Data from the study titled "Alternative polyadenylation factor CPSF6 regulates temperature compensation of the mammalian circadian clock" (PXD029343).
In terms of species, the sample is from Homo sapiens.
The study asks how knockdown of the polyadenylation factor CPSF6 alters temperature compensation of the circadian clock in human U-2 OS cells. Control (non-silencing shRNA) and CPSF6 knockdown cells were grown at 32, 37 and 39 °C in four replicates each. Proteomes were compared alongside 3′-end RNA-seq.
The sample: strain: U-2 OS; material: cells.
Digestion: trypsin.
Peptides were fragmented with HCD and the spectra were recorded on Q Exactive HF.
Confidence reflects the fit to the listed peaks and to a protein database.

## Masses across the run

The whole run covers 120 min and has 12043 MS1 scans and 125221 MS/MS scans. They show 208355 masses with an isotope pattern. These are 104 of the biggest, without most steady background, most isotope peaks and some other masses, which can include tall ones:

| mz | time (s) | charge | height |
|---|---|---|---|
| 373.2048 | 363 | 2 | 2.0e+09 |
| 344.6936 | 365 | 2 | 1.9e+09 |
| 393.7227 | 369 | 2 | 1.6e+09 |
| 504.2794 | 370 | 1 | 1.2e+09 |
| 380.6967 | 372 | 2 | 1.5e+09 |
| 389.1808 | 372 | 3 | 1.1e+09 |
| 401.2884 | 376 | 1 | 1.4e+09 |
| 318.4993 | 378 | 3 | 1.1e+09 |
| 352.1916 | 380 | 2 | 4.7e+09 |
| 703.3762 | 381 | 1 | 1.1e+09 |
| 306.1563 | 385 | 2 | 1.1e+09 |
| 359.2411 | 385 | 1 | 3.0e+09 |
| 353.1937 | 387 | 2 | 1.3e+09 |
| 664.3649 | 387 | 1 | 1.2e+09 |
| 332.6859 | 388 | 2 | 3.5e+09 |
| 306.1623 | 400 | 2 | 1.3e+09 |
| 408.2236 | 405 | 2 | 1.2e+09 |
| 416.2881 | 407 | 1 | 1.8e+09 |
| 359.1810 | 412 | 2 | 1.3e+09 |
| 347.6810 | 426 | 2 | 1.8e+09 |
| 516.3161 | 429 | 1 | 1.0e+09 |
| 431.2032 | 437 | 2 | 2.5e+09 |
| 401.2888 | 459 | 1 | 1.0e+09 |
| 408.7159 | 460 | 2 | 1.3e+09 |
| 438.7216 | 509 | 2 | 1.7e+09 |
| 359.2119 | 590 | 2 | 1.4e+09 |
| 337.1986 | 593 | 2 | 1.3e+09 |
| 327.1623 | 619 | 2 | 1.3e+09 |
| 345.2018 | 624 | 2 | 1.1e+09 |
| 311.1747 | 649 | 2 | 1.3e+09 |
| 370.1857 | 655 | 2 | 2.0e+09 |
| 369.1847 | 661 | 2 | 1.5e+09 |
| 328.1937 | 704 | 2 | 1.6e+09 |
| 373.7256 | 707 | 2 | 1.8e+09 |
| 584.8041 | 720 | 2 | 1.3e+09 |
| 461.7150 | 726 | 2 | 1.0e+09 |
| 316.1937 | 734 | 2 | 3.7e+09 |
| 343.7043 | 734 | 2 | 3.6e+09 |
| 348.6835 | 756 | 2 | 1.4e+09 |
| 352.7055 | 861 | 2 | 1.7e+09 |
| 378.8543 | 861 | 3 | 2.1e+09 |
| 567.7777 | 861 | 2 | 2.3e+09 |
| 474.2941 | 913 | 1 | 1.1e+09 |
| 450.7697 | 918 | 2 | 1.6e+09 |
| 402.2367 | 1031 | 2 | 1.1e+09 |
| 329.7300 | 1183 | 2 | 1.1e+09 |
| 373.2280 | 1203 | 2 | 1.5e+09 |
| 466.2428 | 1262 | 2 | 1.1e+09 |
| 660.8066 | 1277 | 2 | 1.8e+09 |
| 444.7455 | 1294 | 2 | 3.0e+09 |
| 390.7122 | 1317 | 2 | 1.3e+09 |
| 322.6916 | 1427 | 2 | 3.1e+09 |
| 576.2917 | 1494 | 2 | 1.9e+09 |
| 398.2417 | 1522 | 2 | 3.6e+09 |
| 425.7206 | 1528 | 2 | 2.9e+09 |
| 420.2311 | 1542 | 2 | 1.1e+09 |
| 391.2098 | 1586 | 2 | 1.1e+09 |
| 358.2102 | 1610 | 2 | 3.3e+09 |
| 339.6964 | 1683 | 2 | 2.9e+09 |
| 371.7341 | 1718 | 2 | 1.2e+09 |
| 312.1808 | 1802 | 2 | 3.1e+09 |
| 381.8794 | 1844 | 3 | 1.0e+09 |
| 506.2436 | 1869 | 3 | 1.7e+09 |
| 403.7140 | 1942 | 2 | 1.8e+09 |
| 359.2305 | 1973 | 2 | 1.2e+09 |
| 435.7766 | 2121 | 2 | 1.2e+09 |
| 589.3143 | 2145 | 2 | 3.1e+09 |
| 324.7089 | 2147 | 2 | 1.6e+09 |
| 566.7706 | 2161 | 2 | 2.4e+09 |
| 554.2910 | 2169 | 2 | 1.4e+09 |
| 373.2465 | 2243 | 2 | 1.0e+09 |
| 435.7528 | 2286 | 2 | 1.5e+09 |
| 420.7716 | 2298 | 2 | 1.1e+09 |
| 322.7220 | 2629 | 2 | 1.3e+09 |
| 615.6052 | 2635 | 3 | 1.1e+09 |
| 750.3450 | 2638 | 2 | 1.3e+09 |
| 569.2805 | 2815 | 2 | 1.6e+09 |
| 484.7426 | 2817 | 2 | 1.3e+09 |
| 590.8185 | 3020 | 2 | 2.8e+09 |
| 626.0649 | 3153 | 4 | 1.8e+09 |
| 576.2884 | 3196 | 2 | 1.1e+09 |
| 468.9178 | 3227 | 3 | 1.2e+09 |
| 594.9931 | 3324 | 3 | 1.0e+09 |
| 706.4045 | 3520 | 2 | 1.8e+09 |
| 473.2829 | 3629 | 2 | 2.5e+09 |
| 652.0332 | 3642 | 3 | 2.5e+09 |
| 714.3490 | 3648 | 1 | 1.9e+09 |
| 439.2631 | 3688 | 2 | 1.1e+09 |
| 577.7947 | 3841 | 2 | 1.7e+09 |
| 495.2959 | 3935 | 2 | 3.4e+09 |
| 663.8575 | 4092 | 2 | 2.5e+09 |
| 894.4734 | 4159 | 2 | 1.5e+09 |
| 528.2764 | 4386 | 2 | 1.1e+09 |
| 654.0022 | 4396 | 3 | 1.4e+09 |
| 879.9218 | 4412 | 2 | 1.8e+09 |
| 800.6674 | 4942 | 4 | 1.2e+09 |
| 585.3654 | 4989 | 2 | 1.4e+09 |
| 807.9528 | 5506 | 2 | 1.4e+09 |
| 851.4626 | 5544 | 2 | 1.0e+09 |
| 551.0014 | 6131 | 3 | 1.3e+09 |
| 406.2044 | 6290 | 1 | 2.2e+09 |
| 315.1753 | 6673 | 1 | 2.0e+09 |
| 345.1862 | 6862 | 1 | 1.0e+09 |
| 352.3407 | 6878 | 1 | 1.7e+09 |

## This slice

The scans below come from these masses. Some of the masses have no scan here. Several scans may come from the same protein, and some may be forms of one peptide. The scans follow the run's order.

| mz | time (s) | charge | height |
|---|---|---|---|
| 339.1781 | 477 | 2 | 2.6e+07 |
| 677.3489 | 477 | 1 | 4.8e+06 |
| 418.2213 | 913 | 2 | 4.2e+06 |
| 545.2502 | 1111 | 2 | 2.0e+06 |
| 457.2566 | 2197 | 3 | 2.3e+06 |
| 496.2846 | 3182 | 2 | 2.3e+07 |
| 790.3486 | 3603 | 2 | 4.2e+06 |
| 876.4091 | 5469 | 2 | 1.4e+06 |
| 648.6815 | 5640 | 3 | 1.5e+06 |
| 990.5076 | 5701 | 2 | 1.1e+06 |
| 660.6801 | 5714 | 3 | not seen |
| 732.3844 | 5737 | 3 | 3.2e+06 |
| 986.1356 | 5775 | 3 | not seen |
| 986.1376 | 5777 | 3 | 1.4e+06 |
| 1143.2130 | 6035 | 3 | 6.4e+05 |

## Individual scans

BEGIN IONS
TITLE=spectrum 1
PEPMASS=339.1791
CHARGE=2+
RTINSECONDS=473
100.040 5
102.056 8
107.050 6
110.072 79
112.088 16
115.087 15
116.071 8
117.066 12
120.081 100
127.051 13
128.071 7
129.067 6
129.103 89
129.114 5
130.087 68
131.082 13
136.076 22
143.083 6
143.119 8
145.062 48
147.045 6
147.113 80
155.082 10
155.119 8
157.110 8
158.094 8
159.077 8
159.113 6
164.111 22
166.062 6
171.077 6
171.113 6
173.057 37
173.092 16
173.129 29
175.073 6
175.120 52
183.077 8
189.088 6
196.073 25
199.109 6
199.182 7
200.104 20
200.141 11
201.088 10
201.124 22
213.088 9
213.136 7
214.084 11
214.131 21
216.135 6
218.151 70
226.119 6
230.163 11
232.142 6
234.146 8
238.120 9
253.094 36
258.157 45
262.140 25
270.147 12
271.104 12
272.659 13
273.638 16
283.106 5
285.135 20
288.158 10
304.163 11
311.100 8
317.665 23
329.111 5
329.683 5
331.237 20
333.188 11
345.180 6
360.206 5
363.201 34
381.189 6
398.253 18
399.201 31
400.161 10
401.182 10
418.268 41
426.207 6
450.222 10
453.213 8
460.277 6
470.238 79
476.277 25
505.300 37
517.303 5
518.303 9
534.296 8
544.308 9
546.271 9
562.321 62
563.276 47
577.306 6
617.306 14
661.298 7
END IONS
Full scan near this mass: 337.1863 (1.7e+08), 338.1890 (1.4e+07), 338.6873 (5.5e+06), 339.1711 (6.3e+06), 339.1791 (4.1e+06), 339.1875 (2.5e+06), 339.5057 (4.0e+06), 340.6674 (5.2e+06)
Candidate sequences:
1. DGSLSAK: strong
2. DGSSLAK: very weak
Source protein: PHD and RING finger domain-containing protein 1 (PHRF1, Q9P1Y6) (or a close relative)
Assigned peaks (top candidate): 147.113 -> y(1) | 218.151 -> y(2) | 418.268 -> y(4) | 505.300 -> y(5) | 562.321 -> y(6) | 173.057 -> b(2) | 129.103 -> y(1)-H2O | 130.087 -> y(1)-NH3 | 200.141 -> y(2)-H2O | 201.124 -> y(2)-NH3 | 288.158 -> y(3)-NH3 | 544.308 -> y(6)-H2O | 272.659 -> y(6)-H2O^2 | 145.062 -> a(2) | 345.180 -> internal GSLS

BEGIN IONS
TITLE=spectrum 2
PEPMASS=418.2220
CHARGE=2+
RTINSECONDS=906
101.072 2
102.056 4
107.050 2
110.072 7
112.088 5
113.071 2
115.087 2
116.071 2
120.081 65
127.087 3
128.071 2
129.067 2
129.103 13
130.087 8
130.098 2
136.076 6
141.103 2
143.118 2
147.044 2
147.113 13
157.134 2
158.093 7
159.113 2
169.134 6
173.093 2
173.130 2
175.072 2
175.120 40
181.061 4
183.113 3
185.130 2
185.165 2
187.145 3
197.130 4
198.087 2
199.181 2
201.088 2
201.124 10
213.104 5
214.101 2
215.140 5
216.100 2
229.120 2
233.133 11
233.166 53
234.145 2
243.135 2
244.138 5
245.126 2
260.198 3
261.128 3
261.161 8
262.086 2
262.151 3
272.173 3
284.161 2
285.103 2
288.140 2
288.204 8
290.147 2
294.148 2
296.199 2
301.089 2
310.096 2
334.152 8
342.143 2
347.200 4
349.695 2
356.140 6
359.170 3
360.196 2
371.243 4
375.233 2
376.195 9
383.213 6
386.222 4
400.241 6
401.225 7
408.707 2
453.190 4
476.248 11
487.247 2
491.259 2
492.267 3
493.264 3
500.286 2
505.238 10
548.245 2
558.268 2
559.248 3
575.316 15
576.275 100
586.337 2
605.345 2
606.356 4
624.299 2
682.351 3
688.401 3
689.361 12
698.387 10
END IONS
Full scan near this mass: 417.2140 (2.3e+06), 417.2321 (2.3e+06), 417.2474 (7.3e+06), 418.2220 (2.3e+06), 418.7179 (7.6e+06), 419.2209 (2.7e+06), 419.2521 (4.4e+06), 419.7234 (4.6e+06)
Candidate sequences:
1. M[Oxidation]LVEATR: strong
Source protein: Telomeric repeat-binding factor 2-interacting protein 1 (TERF2IP, Q9NYB0)
Assigned peaks: 175.120 -> y(1) | 476.248 -> y(4) | 575.316 -> y(5) | 688.401 -> y(6) | 261.128 -> b(2) | 360.196 -> b(3) | 158.093 -> y(1)-NH3 | 197.130 -> b(2)-CH4SO | 296.199 -> b(3)-CH4SO | 233.133 -> a(2) | 386.222 -> precursor-CH4SO^2 | 102.056 -> imm. E | 112.088 -> imm. R-NH3

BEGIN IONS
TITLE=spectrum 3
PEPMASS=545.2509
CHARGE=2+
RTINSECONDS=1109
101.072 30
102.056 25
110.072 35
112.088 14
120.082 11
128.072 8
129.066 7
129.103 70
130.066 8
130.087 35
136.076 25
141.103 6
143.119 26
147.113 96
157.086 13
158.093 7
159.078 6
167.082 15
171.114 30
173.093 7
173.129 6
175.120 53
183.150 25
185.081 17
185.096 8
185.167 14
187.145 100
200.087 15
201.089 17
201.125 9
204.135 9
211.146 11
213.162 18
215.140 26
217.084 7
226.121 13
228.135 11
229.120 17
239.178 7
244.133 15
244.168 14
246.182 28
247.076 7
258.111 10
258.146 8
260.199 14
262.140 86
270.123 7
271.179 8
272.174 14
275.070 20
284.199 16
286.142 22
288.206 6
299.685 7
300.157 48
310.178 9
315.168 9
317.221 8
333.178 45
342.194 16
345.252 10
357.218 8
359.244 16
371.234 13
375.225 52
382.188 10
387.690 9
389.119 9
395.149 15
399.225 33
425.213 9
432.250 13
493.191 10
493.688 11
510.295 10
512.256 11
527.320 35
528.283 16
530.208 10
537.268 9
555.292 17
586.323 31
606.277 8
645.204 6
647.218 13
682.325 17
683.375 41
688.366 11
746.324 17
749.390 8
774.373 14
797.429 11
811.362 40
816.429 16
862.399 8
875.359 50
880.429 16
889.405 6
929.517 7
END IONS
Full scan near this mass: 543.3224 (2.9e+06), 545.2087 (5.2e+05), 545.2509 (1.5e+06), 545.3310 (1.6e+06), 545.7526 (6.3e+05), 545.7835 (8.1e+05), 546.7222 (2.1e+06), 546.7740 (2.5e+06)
Candidate sequences:
1. TLESM[Oxidation]SSYR: very strong
Source protein: Bromodomain adjacent to zinc finger domain protein 2A (BAZ2A, Q9UIF9)
Assigned peaks: 175.120 -> y(1) | 425.213 -> y(3) | 512.256 -> y(4) | 746.324 -> y(6) | 875.359 -> y(7) | 215.140 -> b(2) | 158.093 -> y(1)-NH3 | 811.362 -> y(7)-CH4SO | 187.145 -> a(2) | 102.056 -> imm. E | 112.088 -> imm. R-NH3 | 136.076 -> imm. Y

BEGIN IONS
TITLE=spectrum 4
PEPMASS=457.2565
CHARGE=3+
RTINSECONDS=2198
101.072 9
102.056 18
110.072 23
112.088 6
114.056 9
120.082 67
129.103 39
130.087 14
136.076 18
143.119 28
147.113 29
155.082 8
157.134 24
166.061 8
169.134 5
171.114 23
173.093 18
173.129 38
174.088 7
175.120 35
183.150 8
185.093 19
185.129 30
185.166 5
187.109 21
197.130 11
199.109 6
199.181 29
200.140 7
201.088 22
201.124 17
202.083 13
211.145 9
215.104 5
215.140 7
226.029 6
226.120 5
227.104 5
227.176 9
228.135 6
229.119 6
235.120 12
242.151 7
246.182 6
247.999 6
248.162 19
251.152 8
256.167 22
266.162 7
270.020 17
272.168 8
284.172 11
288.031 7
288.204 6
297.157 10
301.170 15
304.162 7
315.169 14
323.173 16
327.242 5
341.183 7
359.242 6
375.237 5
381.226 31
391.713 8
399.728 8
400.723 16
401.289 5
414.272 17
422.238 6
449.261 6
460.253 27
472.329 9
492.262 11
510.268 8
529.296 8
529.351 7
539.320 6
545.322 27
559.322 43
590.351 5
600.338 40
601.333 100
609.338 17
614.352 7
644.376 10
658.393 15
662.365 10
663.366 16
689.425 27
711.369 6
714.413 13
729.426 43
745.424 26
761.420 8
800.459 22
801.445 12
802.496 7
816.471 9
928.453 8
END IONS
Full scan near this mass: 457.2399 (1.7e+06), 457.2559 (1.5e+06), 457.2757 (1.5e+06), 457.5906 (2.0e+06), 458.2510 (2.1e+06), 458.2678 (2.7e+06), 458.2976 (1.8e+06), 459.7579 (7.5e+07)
Candidate sequences:
1. KLTVN[Deamidated]GFVEPHK: strong
Source protein: Importin-11 (IPO11, Q9UI26)
Assigned peaks: 147.113 -> y(1) | 284.172 -> y(2) | 381.226 -> y(3) | 510.268 -> y(4) | 609.338 -> y(5) | 928.453 -> y(8) | 614.352 -> b(6) | 761.420 -> b(7) | 129.103 -> y(1)-H2O | 130.087 -> y(1)-NH3 | 266.162 -> y(2)-H2O | 492.262 -> y(4)-H2O | 539.320 -> b(5)-H2O | 422.238 -> b(8)-NH3^2 | 102.056 -> imm. E | 110.072 -> imm. H | 120.082 -> imm. F

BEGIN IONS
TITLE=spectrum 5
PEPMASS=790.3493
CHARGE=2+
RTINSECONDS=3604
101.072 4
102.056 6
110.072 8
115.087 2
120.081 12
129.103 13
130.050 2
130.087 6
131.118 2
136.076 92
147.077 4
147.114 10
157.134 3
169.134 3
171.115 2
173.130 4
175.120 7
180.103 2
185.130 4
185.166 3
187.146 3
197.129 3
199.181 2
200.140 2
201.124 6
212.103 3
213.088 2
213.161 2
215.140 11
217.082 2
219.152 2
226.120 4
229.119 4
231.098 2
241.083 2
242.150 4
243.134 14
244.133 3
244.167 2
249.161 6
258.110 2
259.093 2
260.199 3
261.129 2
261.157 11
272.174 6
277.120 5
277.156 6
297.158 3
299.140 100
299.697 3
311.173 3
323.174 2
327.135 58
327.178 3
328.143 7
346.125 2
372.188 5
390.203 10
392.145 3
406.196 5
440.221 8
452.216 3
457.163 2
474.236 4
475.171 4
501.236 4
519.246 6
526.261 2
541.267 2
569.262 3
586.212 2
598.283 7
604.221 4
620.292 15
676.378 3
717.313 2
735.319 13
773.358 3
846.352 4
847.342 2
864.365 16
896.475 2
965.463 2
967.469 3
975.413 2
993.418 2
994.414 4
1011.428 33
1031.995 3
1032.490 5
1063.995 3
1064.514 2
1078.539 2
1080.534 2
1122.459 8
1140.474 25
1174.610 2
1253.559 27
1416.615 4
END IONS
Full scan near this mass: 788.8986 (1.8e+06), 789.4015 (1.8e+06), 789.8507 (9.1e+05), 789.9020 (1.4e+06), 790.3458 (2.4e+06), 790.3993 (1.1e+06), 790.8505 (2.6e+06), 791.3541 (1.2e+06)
Candidate sequences:
1. YYLEFEDTEENK: very strong
Source protein: ADP-ribosylation factor-like protein 2-binding protein (ARL2BP, Q9Y2Y0)
Assigned peaks: 147.114 -> y(1) | 261.157 -> y(2) | 390.203 -> y(3) | 519.246 -> y(4) | 620.292 -> y(5) | 735.319 -> y(6) | 864.365 -> y(7) | 1011.428 -> y(8) | 1140.474 -> y(9) | 1253.559 -> y(10) | 1416.615 -> y(11) | 327.135 -> b(2) | 440.221 -> b(3) | 569.262 -> b(4) | 129.103 -> y(1)-H2O | 130.087 -> y(1)-NH3 | 244.133 -> y(2)-NH3 | 372.188 -> y(3)-H2O | 501.236 -> y(4)-H2O | 717.313 -> y(6)-H2O | 846.352 -> y(7)-H2O | 847.342 -> y(7)-NH3 | 993.418 -> y(8)-H2O | 994.414 -> y(8)-NH3 | 1122.459 -> y(9)-H2O | 299.140 -> a(2) | 541.267 -> a(4) | 213.088 -> internal TE-H2O | 215.140 -> internal LE-CO | 217.082 -> internal DT | 231.098 -> internal TE | 241.083 -> internal EE-H2O | 243.134 -> internal LE | 249.161 -> internal YL-CO | 259.093 -> internal EE | 277.120 -> internal EF | 277.156 -> internal YL | 346.125 -> internal EDT | 392.145 -> internal FED | 406.196 -> internal YLE | 475.171 -> internal EDTE | 102.056 -> imm. E | 120.081 -> imm. F | 136.076 -> imm. Y

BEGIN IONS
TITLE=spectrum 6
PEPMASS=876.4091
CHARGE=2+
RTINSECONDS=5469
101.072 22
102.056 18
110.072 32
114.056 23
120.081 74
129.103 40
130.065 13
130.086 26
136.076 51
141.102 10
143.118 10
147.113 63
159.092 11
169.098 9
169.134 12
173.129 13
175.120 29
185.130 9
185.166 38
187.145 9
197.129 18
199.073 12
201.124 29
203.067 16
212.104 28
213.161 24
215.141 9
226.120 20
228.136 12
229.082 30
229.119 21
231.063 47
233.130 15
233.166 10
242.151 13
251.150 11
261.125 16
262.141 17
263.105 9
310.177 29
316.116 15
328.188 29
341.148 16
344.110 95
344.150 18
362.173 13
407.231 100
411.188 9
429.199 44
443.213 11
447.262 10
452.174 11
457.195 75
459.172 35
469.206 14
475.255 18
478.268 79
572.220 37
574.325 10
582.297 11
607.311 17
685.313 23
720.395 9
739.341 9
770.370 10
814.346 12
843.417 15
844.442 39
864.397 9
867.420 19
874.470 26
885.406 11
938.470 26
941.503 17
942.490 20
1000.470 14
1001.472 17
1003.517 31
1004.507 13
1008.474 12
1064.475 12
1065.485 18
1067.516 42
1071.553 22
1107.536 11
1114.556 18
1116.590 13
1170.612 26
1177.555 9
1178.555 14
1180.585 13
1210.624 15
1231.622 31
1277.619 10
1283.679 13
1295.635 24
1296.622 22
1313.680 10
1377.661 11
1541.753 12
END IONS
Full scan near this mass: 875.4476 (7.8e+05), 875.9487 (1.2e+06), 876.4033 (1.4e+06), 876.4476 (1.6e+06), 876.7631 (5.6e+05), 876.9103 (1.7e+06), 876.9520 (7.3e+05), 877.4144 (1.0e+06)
Candidate sequences:
1. [Acetyl]-ADDIDIEAM[Oxidation]LEAPYK: very strong
Source protein: RNA-binding protein 39 (RBM39, Q14498)
Assigned peaks: 147.113 -> y(1) | 310.177 -> y(2) | 407.231 -> y(3) | 478.268 -> y(4) | 607.311 -> y(5) | 720.395 -> y(6) | 867.420 -> y(7) | 938.470 -> y(8) | 1067.516 -> y(9) | 1180.585 -> y(10) | 1295.635 -> y(11) | 114.056 -> b(1) | 229.082 -> b(2) | 344.110 -> b(3) | 457.195 -> b(4) | 572.220 -> b(5) | 685.313 -> b(6) | 814.346 -> b(7) | 129.103 -> y(1)-H2O | 130.086 -> y(1)-NH3 | 874.470 -> y(8)-CH4SO | 1003.517 -> y(9)-CH4SO | 582.297 -> y(10)-NH3^2 | 1231.622 -> y(11)-CH4SO | 1277.619 -> y(11)-H2O | 316.116 -> a(3) | 429.199 -> a(4) | 344.150 -> internal DDI | 459.172 -> internal DDID | 102.056 -> imm. E | 136.076 -> imm. Y

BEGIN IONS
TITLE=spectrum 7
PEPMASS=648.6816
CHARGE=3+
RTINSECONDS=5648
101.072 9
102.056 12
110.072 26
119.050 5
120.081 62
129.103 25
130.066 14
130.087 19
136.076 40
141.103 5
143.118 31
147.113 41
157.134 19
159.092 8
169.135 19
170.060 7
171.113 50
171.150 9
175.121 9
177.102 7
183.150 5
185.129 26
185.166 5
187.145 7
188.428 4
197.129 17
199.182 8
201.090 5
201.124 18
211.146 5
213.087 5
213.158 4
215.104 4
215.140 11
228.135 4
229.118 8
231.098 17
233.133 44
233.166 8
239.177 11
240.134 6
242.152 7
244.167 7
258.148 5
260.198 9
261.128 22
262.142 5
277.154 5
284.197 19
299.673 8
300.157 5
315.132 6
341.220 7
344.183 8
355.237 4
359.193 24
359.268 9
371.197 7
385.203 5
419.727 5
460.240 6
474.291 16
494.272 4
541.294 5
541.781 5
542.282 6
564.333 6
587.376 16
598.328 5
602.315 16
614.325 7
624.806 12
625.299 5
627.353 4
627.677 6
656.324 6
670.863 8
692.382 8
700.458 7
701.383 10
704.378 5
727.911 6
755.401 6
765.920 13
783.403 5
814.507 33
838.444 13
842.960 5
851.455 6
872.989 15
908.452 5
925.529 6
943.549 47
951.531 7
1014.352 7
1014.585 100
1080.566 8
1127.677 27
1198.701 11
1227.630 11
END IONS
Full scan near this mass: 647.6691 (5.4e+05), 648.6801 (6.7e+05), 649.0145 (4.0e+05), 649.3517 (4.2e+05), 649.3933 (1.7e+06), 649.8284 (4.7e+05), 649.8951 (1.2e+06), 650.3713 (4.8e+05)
Candidate sequences:
1. M[Oxidation]LTELLFELHVAATPDK: very strong
Source protein: Protein NOXP20 (FAM114A1, Q8IWE2)
Assigned peaks: 147.113 -> y(1) | 262.142 -> y(2) | 359.193 -> y(3) | 460.240 -> y(4) | 602.315 -> y(6) | 701.383 -> y(7) | 838.444 -> y(8) | 419.727 -> y(8)^2 | 951.531 -> y(9) | 1080.566 -> y(10) | 1227.630 -> y(11) | 614.325 -> y(11)^2 | 670.863 -> y(12)^2 | 261.128 -> b(2) | 129.103 -> y(1)-H2O | 130.087 -> y(1)-NH3 | 783.403 -> y(14)-NH3^2 | 197.129 -> b(2)-CH4SO | 233.133 -> a(2) | 242.152 -> internal VAA | 344.183 -> internal LTE | 102.056 -> imm. E | 110.072 -> imm. H | 120.081 -> imm. F
Likely also present: VAIAENLLDVIK (2+), giving 171.113 -> b(2) | 260.198 -> y(2) | 284.197 -> b(3) | 355.237 -> b(4) | 359.268 -> y(3) | 474.291 -> y(4) | 587.376 -> y(5) | 700.458 -> y(6) | 814.507 -> y(7) | 943.549 -> y(8) | 1014.585 -> y(9) | 1198.701 -> y(11)

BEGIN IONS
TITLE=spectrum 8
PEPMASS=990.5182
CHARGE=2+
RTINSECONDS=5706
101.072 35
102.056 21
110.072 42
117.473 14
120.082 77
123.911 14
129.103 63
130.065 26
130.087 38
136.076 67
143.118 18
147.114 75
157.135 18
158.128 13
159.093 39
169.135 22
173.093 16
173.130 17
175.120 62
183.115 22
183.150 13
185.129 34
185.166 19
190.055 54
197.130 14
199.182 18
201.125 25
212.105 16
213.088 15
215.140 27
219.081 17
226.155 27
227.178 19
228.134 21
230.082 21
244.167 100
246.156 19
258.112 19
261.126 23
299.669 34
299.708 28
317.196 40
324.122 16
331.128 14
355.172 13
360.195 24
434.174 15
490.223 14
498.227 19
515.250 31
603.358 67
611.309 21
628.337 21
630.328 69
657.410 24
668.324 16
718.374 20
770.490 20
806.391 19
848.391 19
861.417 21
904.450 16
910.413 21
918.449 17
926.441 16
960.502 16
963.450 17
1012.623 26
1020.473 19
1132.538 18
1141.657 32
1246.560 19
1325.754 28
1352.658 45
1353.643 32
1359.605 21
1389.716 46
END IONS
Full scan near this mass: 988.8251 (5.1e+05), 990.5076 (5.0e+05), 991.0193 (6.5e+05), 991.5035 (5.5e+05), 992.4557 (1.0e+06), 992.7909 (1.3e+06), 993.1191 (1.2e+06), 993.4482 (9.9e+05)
Candidate sequences:
1. TTM[Oxidation]AGLTM[Oxidation]EELIQLVAAR: strong
Source protein: RING finger protein 214 (RNF214, Q8ND24)
Assigned peaks: 175.120 -> y(1) | 246.156 -> y(2) | 317.196 -> y(3) | 657.410 -> y(6) | 770.490 -> y(7) | 1012.623 -> y(9) | 1141.657 -> y(10) | 1389.716 -> y(12) | 1325.754 -> y(12)-CH4SO | 628.337 -> b(7)-CH4SO | 101.072 -> imm. Q | 102.056 -> imm. E

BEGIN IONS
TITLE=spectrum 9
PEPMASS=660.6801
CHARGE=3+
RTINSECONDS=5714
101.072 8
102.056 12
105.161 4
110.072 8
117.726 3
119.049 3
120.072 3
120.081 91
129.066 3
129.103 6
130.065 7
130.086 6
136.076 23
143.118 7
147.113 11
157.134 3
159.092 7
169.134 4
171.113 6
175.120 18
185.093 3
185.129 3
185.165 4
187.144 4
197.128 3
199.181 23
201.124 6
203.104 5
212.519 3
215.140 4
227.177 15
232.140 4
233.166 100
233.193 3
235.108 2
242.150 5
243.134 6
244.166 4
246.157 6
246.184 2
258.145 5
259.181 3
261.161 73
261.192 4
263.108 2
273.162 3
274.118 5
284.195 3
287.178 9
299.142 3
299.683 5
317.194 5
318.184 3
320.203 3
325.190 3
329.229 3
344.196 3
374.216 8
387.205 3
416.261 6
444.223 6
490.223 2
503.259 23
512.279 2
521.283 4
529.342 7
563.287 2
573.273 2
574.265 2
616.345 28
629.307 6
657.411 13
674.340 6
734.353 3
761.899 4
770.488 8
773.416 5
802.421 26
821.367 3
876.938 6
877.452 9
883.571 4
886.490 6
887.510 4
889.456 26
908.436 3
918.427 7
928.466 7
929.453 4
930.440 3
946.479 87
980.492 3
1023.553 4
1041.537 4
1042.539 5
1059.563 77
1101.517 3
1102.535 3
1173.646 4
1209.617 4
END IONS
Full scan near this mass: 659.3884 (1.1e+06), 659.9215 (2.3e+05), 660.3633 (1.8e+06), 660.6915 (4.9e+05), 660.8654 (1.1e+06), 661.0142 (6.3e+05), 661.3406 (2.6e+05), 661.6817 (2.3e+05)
Same neutral mass as scan 8, at another charge and at about the same time. The peaks in common include that scan's y(1), y(2), y(3), y(6) and y(7).
Candidate sequences:
1. TTM[Oxidation]AGLTM[Oxidation]EELIQLVAAR: strong
Source protein: RING finger protein 214 (RNF214, Q8ND24)
Assigned peaks: 175.120 -> y(1) | 246.157 -> y(2) | 317.194 -> y(3) | 416.261 -> y(4) | 529.342 -> y(5) | 657.411 -> y(6) | 770.488 -> y(7) | 883.571 -> y(8) | 889.456 -> y(16)^2 | 203.104 -> b(2) | 185.093 -> b(2)-H2O | 573.273 -> b(6)-H2O | 821.367 -> b(8)-H2O | 101.072 -> imm. Q | 102.056 -> imm. E
Likely also present: FLLGSWLEQAR (2+), giving 261.161 -> b(2) | 374.216 -> y(3) | 503.259 -> y(4) | 616.345 -> y(5) | 802.421 -> y(6) | 946.479 -> y(8) | 1059.563 -> y(9)

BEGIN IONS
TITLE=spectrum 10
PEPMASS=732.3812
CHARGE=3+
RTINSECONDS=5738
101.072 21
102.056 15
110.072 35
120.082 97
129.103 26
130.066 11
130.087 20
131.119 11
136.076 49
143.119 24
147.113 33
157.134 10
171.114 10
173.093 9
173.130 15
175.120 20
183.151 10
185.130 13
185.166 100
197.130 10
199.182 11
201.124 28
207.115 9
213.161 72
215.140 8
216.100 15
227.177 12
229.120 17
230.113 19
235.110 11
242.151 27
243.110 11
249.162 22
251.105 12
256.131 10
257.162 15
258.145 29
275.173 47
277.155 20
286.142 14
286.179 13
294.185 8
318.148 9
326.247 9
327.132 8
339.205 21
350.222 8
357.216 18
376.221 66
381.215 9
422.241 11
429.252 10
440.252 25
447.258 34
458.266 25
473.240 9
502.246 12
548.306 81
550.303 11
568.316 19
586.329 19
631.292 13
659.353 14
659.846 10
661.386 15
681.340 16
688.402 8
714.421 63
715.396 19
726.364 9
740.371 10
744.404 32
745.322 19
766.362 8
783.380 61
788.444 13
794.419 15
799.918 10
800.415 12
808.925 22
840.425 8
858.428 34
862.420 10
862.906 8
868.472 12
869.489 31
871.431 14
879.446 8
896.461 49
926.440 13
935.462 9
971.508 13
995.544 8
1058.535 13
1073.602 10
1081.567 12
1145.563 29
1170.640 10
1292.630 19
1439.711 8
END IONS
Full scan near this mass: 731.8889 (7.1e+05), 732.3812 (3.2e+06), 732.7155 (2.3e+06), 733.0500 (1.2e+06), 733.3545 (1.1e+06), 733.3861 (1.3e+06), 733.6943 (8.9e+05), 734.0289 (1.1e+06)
Candidate sequences:
1. VLLQNTSFFSSLLNEM[Oxidation]AHK: very strong
Source protein: Importin-11 (IPO11, Q9UI26)
Assigned peaks: 147.113 -> y(1) | 502.246 -> y(4) | 631.292 -> y(5) | 745.322 -> y(6) | 858.428 -> y(7) | 971.508 -> y(8) | 1058.535 -> y(9) | 1145.563 -> y(10) | 1292.630 -> y(11) | 1439.711 -> y(12) | 871.431 -> y(15)^2 | 935.462 -> y(16)^2 | 213.161 -> b(2) | 326.247 -> b(3) | 129.103 -> y(1)-H2O | 130.087 -> y(1)-NH3 | 243.110 -> y(4)-NH3^2 | 681.340 -> y(6)-CH4SO | 794.419 -> y(7)-CH4SO | 840.425 -> y(7)-H2O | 1081.567 -> y(10)-CH4SO | 862.420 -> y(15)-H2O^2 | 862.906 -> y(15)-NH3^2 | 926.440 -> y(16)-H2O^2 | 185.166 -> a(2) | 726.364 -> precursor-H2O^3 | 101.072 -> imm. Q | 102.056 -> imm. E | 110.072 -> imm. H | 120.082 -> imm. F

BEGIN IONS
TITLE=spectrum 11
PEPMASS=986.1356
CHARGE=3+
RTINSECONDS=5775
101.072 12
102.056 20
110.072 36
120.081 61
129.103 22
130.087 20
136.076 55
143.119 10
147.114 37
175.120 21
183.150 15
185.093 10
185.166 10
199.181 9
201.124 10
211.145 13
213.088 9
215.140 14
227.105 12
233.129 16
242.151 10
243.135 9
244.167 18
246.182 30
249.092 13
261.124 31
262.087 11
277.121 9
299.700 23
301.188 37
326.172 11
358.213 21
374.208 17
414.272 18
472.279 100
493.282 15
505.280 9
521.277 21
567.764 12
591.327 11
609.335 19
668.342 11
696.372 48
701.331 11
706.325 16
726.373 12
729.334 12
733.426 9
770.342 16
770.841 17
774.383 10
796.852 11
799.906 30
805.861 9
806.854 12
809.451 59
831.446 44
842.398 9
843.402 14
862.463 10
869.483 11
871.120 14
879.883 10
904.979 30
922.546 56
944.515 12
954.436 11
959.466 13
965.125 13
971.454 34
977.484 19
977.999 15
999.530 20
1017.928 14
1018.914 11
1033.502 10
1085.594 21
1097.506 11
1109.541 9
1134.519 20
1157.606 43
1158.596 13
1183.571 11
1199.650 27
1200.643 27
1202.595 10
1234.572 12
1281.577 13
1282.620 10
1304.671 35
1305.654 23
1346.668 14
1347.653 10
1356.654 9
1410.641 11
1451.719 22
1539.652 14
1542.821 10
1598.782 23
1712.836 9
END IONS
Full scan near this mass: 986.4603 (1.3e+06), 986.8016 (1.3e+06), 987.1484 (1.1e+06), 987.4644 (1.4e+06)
Candidate sequences:
1. TM[Oxidation]ETLHLEYFEEAM[Oxidation]NYLLSHPEVK: very strong
Source protein: Acyl-coenzyme A thioesterase 2, mitochondrial (ACOT2, P49753)
Assigned peaks: 147.114 -> y(1) | 246.182 -> y(2) | 472.279 -> y(4) | 609.335 -> y(5) | 696.372 -> y(6) | 809.451 -> y(7) | 922.546 -> y(8) | 1085.594 -> y(9) | 1199.650 -> y(10) | 1346.668 -> y(11) | 249.092 -> b(2) | 729.334 -> b(6) | 842.398 -> b(7) | 971.454 -> b(8) | 1134.519 -> b(9) | 567.764 -> b(9)^2 | 1281.577 -> b(10) | 1410.641 -> b(11) | 1539.652 -> b(12) | 770.342 -> b(12)^2 | 805.861 -> b(13)^2 | 1017.928 -> b(16)^2 | 129.103 -> y(1)-H2O | 130.087 -> y(1)-NH3 | 591.327 -> y(5)-H2O | 185.093 -> b(2)-CH4SO | 796.852 -> b(13)-H2O^2 | 701.331 -> a(6) | 201.124 -> internal LS | 215.140 -> internal TL | 227.105 -> internal PE | 243.135 -> internal LE | 262.087 -> internal M[Oxidation]N | 277.121 -> internal FE | 326.172 -> internal PEV | 493.282 -> internal LHLE | 102.056 -> imm. E | 110.072 -> imm. H | 120.081 -> imm. F | 136.076 -> imm. Y | 770.841 -> b(12)^2 13C | 1200.643 -> y(10) 13C
Likely also present: YPIFFFGTHETAFLGPK (2+), giving 244.167 -> y(2) | 261.124 -> b(2) | 301.188 -> y(3) | 374.208 -> b(3) | 414.272 -> y(4) | 521.277 -> b(4) | 733.426 -> y(7) | 999.530 -> y(9) | 1157.606 -> y(11) | 1304.671 -> y(12)

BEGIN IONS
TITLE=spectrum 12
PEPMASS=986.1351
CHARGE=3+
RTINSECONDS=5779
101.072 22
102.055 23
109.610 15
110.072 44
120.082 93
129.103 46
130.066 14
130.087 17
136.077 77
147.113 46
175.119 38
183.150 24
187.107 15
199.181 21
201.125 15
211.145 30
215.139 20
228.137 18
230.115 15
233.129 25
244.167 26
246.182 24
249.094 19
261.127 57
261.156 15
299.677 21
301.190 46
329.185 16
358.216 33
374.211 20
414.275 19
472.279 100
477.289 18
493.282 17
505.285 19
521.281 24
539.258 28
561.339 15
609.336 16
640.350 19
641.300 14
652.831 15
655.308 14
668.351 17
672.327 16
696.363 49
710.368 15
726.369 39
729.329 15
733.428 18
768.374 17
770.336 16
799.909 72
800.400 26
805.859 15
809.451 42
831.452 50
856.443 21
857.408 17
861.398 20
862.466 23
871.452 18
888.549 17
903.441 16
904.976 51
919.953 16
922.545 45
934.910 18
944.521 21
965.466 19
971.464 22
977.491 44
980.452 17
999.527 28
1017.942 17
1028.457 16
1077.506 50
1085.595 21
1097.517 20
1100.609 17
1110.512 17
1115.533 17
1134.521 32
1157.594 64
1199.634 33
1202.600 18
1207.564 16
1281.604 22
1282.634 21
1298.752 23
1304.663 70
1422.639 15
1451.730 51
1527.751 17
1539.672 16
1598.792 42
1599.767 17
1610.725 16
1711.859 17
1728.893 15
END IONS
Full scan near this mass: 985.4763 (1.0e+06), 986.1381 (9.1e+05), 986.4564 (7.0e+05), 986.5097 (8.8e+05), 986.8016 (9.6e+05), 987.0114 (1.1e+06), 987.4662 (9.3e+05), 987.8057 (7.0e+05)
The same precursor as scan 11 and at about the same time. Shared peaks include that scan's y(2), y(4), y(5), y(6), y(7), y(8), y(9) and y(10).
Candidate sequences:
1. TM[Oxidation]ETLHLEYFEEAM[Oxidation]NYLLSHPEVK: very strong
Source protein: Acyl-coenzyme A thioesterase 2, mitochondrial (ACOT2, P49753)
Assigned peaks: 147.113 -> y(1) | 246.182 -> y(2) | 472.279 -> y(4) | 609.336 -> y(5) | 696.363 -> y(6) | 809.451 -> y(7) | 922.545 -> y(8) | 1085.595 -> y(9) | 1199.634 -> y(10) | 249.094 -> b(2) | 729.329 -> b(6) | 971.464 -> b(8) | 1134.521 -> b(9) | 1281.604 -> b(10) | 641.300 -> b(10)^2 | 1539.672 -> b(12) | 770.336 -> b(12)^2 | 1610.725 -> b(13) | 805.859 -> b(13)^2 | 1017.942 -> b(16)^2 | 129.103 -> y(1)-H2O | 130.087 -> y(1)-NH3 | 903.441 -> y(15)-NH3^2 | 980.452 -> precursor-NH3^3 | 493.282 -> internal LHLE | 102.055 -> imm. E | 110.072 -> imm. H | 120.082 -> imm. F | 136.077 -> imm. Y
Likely also present: YPIFFFGTHETAFLGPK (2+), giving 244.167 -> y(2) | 261.127 -> b(2) | 301.190 -> y(3) | 374.211 -> b(3) | 414.275 -> y(4) | 521.281 -> b(4) | 561.339 -> y(5) | 668.351 -> b(5) | 733.428 -> y(7) | 862.466 -> y(8) | 999.527 -> y(9) | 1157.594 -> y(11) | 1304.663 -> y(12) | 1451.730 -> y(13)

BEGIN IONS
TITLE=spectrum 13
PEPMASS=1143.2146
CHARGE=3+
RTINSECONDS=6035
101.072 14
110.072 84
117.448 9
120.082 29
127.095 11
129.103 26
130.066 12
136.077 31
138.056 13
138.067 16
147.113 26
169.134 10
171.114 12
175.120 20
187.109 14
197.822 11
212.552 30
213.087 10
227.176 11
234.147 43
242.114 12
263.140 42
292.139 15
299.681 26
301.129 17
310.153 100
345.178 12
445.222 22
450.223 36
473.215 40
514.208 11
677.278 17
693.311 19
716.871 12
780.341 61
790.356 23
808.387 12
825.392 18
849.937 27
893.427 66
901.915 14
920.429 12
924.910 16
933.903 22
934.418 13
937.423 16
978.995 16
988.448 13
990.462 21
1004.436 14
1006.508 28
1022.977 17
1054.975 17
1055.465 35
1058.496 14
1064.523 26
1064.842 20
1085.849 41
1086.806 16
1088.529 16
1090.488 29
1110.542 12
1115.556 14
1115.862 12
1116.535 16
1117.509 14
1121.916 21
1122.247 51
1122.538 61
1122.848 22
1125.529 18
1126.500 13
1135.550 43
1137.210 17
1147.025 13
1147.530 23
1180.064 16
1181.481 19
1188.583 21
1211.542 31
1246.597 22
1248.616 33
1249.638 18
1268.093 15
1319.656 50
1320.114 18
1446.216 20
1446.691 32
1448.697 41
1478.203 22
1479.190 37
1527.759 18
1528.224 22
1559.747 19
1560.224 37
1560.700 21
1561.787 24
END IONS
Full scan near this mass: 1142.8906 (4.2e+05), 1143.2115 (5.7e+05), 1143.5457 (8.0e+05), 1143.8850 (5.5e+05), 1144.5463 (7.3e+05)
Candidate sequences:
1. TAHYGM[Oxidation]LFDEYQGLSHLEALEILSNESESK: very strong
Source protein: Protein NOXP20 (FAM114A1, Q8IWE2)
Assigned peaks: 147.113 -> y(1) | 234.147 -> y(2) | 450.223 -> y(4) | 693.311 -> y(6) | 780.341 -> y(7) | 893.427 -> y(8) | 1006.508 -> y(9) | 1135.550 -> y(10) | 1248.616 -> y(11) | 1319.656 -> y(12) | 1448.697 -> y(13) | 1561.787 -> y(14) | 849.937 -> y(15)^2 | 1188.583 -> y(21)^2 | 1478.203 -> y(26)^2 | 1559.747 -> y(27)^2 | 1085.849 -> y(28)^3 | 310.153 -> b(3) | 473.215 -> b(4) | 677.278 -> b(6) | 790.356 -> b(7) | 937.423 -> b(8) | 1181.481 -> b(10) | 933.903 -> b(16)^2 | 990.462 -> b(17)^2 | 1054.975 -> b(18)^2 | 1090.488 -> b(19)^2 | 1147.025 -> b(20)^2 | 1211.542 -> b(21)^2 | 1268.093 -> b(22)^2 | 129.103 -> y(1)-H2O | 345.178 -> y(3)-H2O | 1115.556 -> y(20)-NH3^2 | 1180.064 -> y(21)-NH3^2 | 292.139 -> b(3)-H2O | 924.910 -> b(16)-H2O^2 | 445.222 -> a(4) | 1137.210 -> precursor-H2O^3 | 171.114 -> internal GL | 227.176 -> internal IL | 301.129 -> internal HY | 101.072 -> imm. Q | 110.072 -> imm. H | 120.082 -> imm. F | 136.077 -> imm. Y | 1147.530 -> b(20)^2 13C

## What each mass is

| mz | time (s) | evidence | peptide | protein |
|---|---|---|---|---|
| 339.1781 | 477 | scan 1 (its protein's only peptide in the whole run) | DGSLSAK | PHRF1 (or a close relative) (rests on one peptide) |
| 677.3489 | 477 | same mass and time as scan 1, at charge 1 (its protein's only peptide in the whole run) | DGSLSAK | PHRF1 (or a close relative) (rests on one peptide) |
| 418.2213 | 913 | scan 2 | M[Oxidation]LVEATR | TERF2IP |
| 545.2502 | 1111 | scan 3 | TLESM[Oxidation]SSYR | BAZ2A |
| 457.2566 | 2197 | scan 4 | KLTVN[Deamidated]GFVEPHK | IPO11 |
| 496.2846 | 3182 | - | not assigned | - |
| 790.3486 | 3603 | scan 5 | YYLEFEDTEENK | ARL2BP |
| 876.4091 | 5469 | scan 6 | [Acetyl]-ADDIDIEAM[Oxidation]LEAPYK | RBM39 |
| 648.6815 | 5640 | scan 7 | M[Oxidation]LTELLFELHVAATPDK | FAM114A1 |
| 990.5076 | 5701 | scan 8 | TTM[Oxidation]AGLTM[Oxidation]EELIQLVAAR | RNF214 |
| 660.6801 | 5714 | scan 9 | TTM[Oxidation]AGLTM[Oxidation]EELIQLVAAR | RNF214 |
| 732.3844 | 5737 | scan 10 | VLLQNTSFFSSLLNEM[Oxidation]AHK | IPO11 |
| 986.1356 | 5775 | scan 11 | TM[Oxidation]ETLHLEYFEEAM[Oxidation]NYLLSHPEVK | ACOT2 |
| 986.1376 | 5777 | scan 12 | TM[Oxidation]ETLHLEYFEEAM[Oxidation]NYLLSHPEVK | ACOT2 |
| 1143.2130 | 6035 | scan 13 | TAHYGM[Oxidation]LFDEYQGLSHLEALEILSNESESK | FAM114A1 |

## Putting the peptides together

- Scans 4 and 10: 2 peptides of Importin-11 (IPO11, Q9UI26). These scans cover residues 220-231 and 798-816 of its 975 residues.
- Scans 7 and 13: 2 peptides of Protein NOXP20 (FAM114A1, Q8IWE2). These scans cover residues 286-315 and 368-384 of its 563 residues.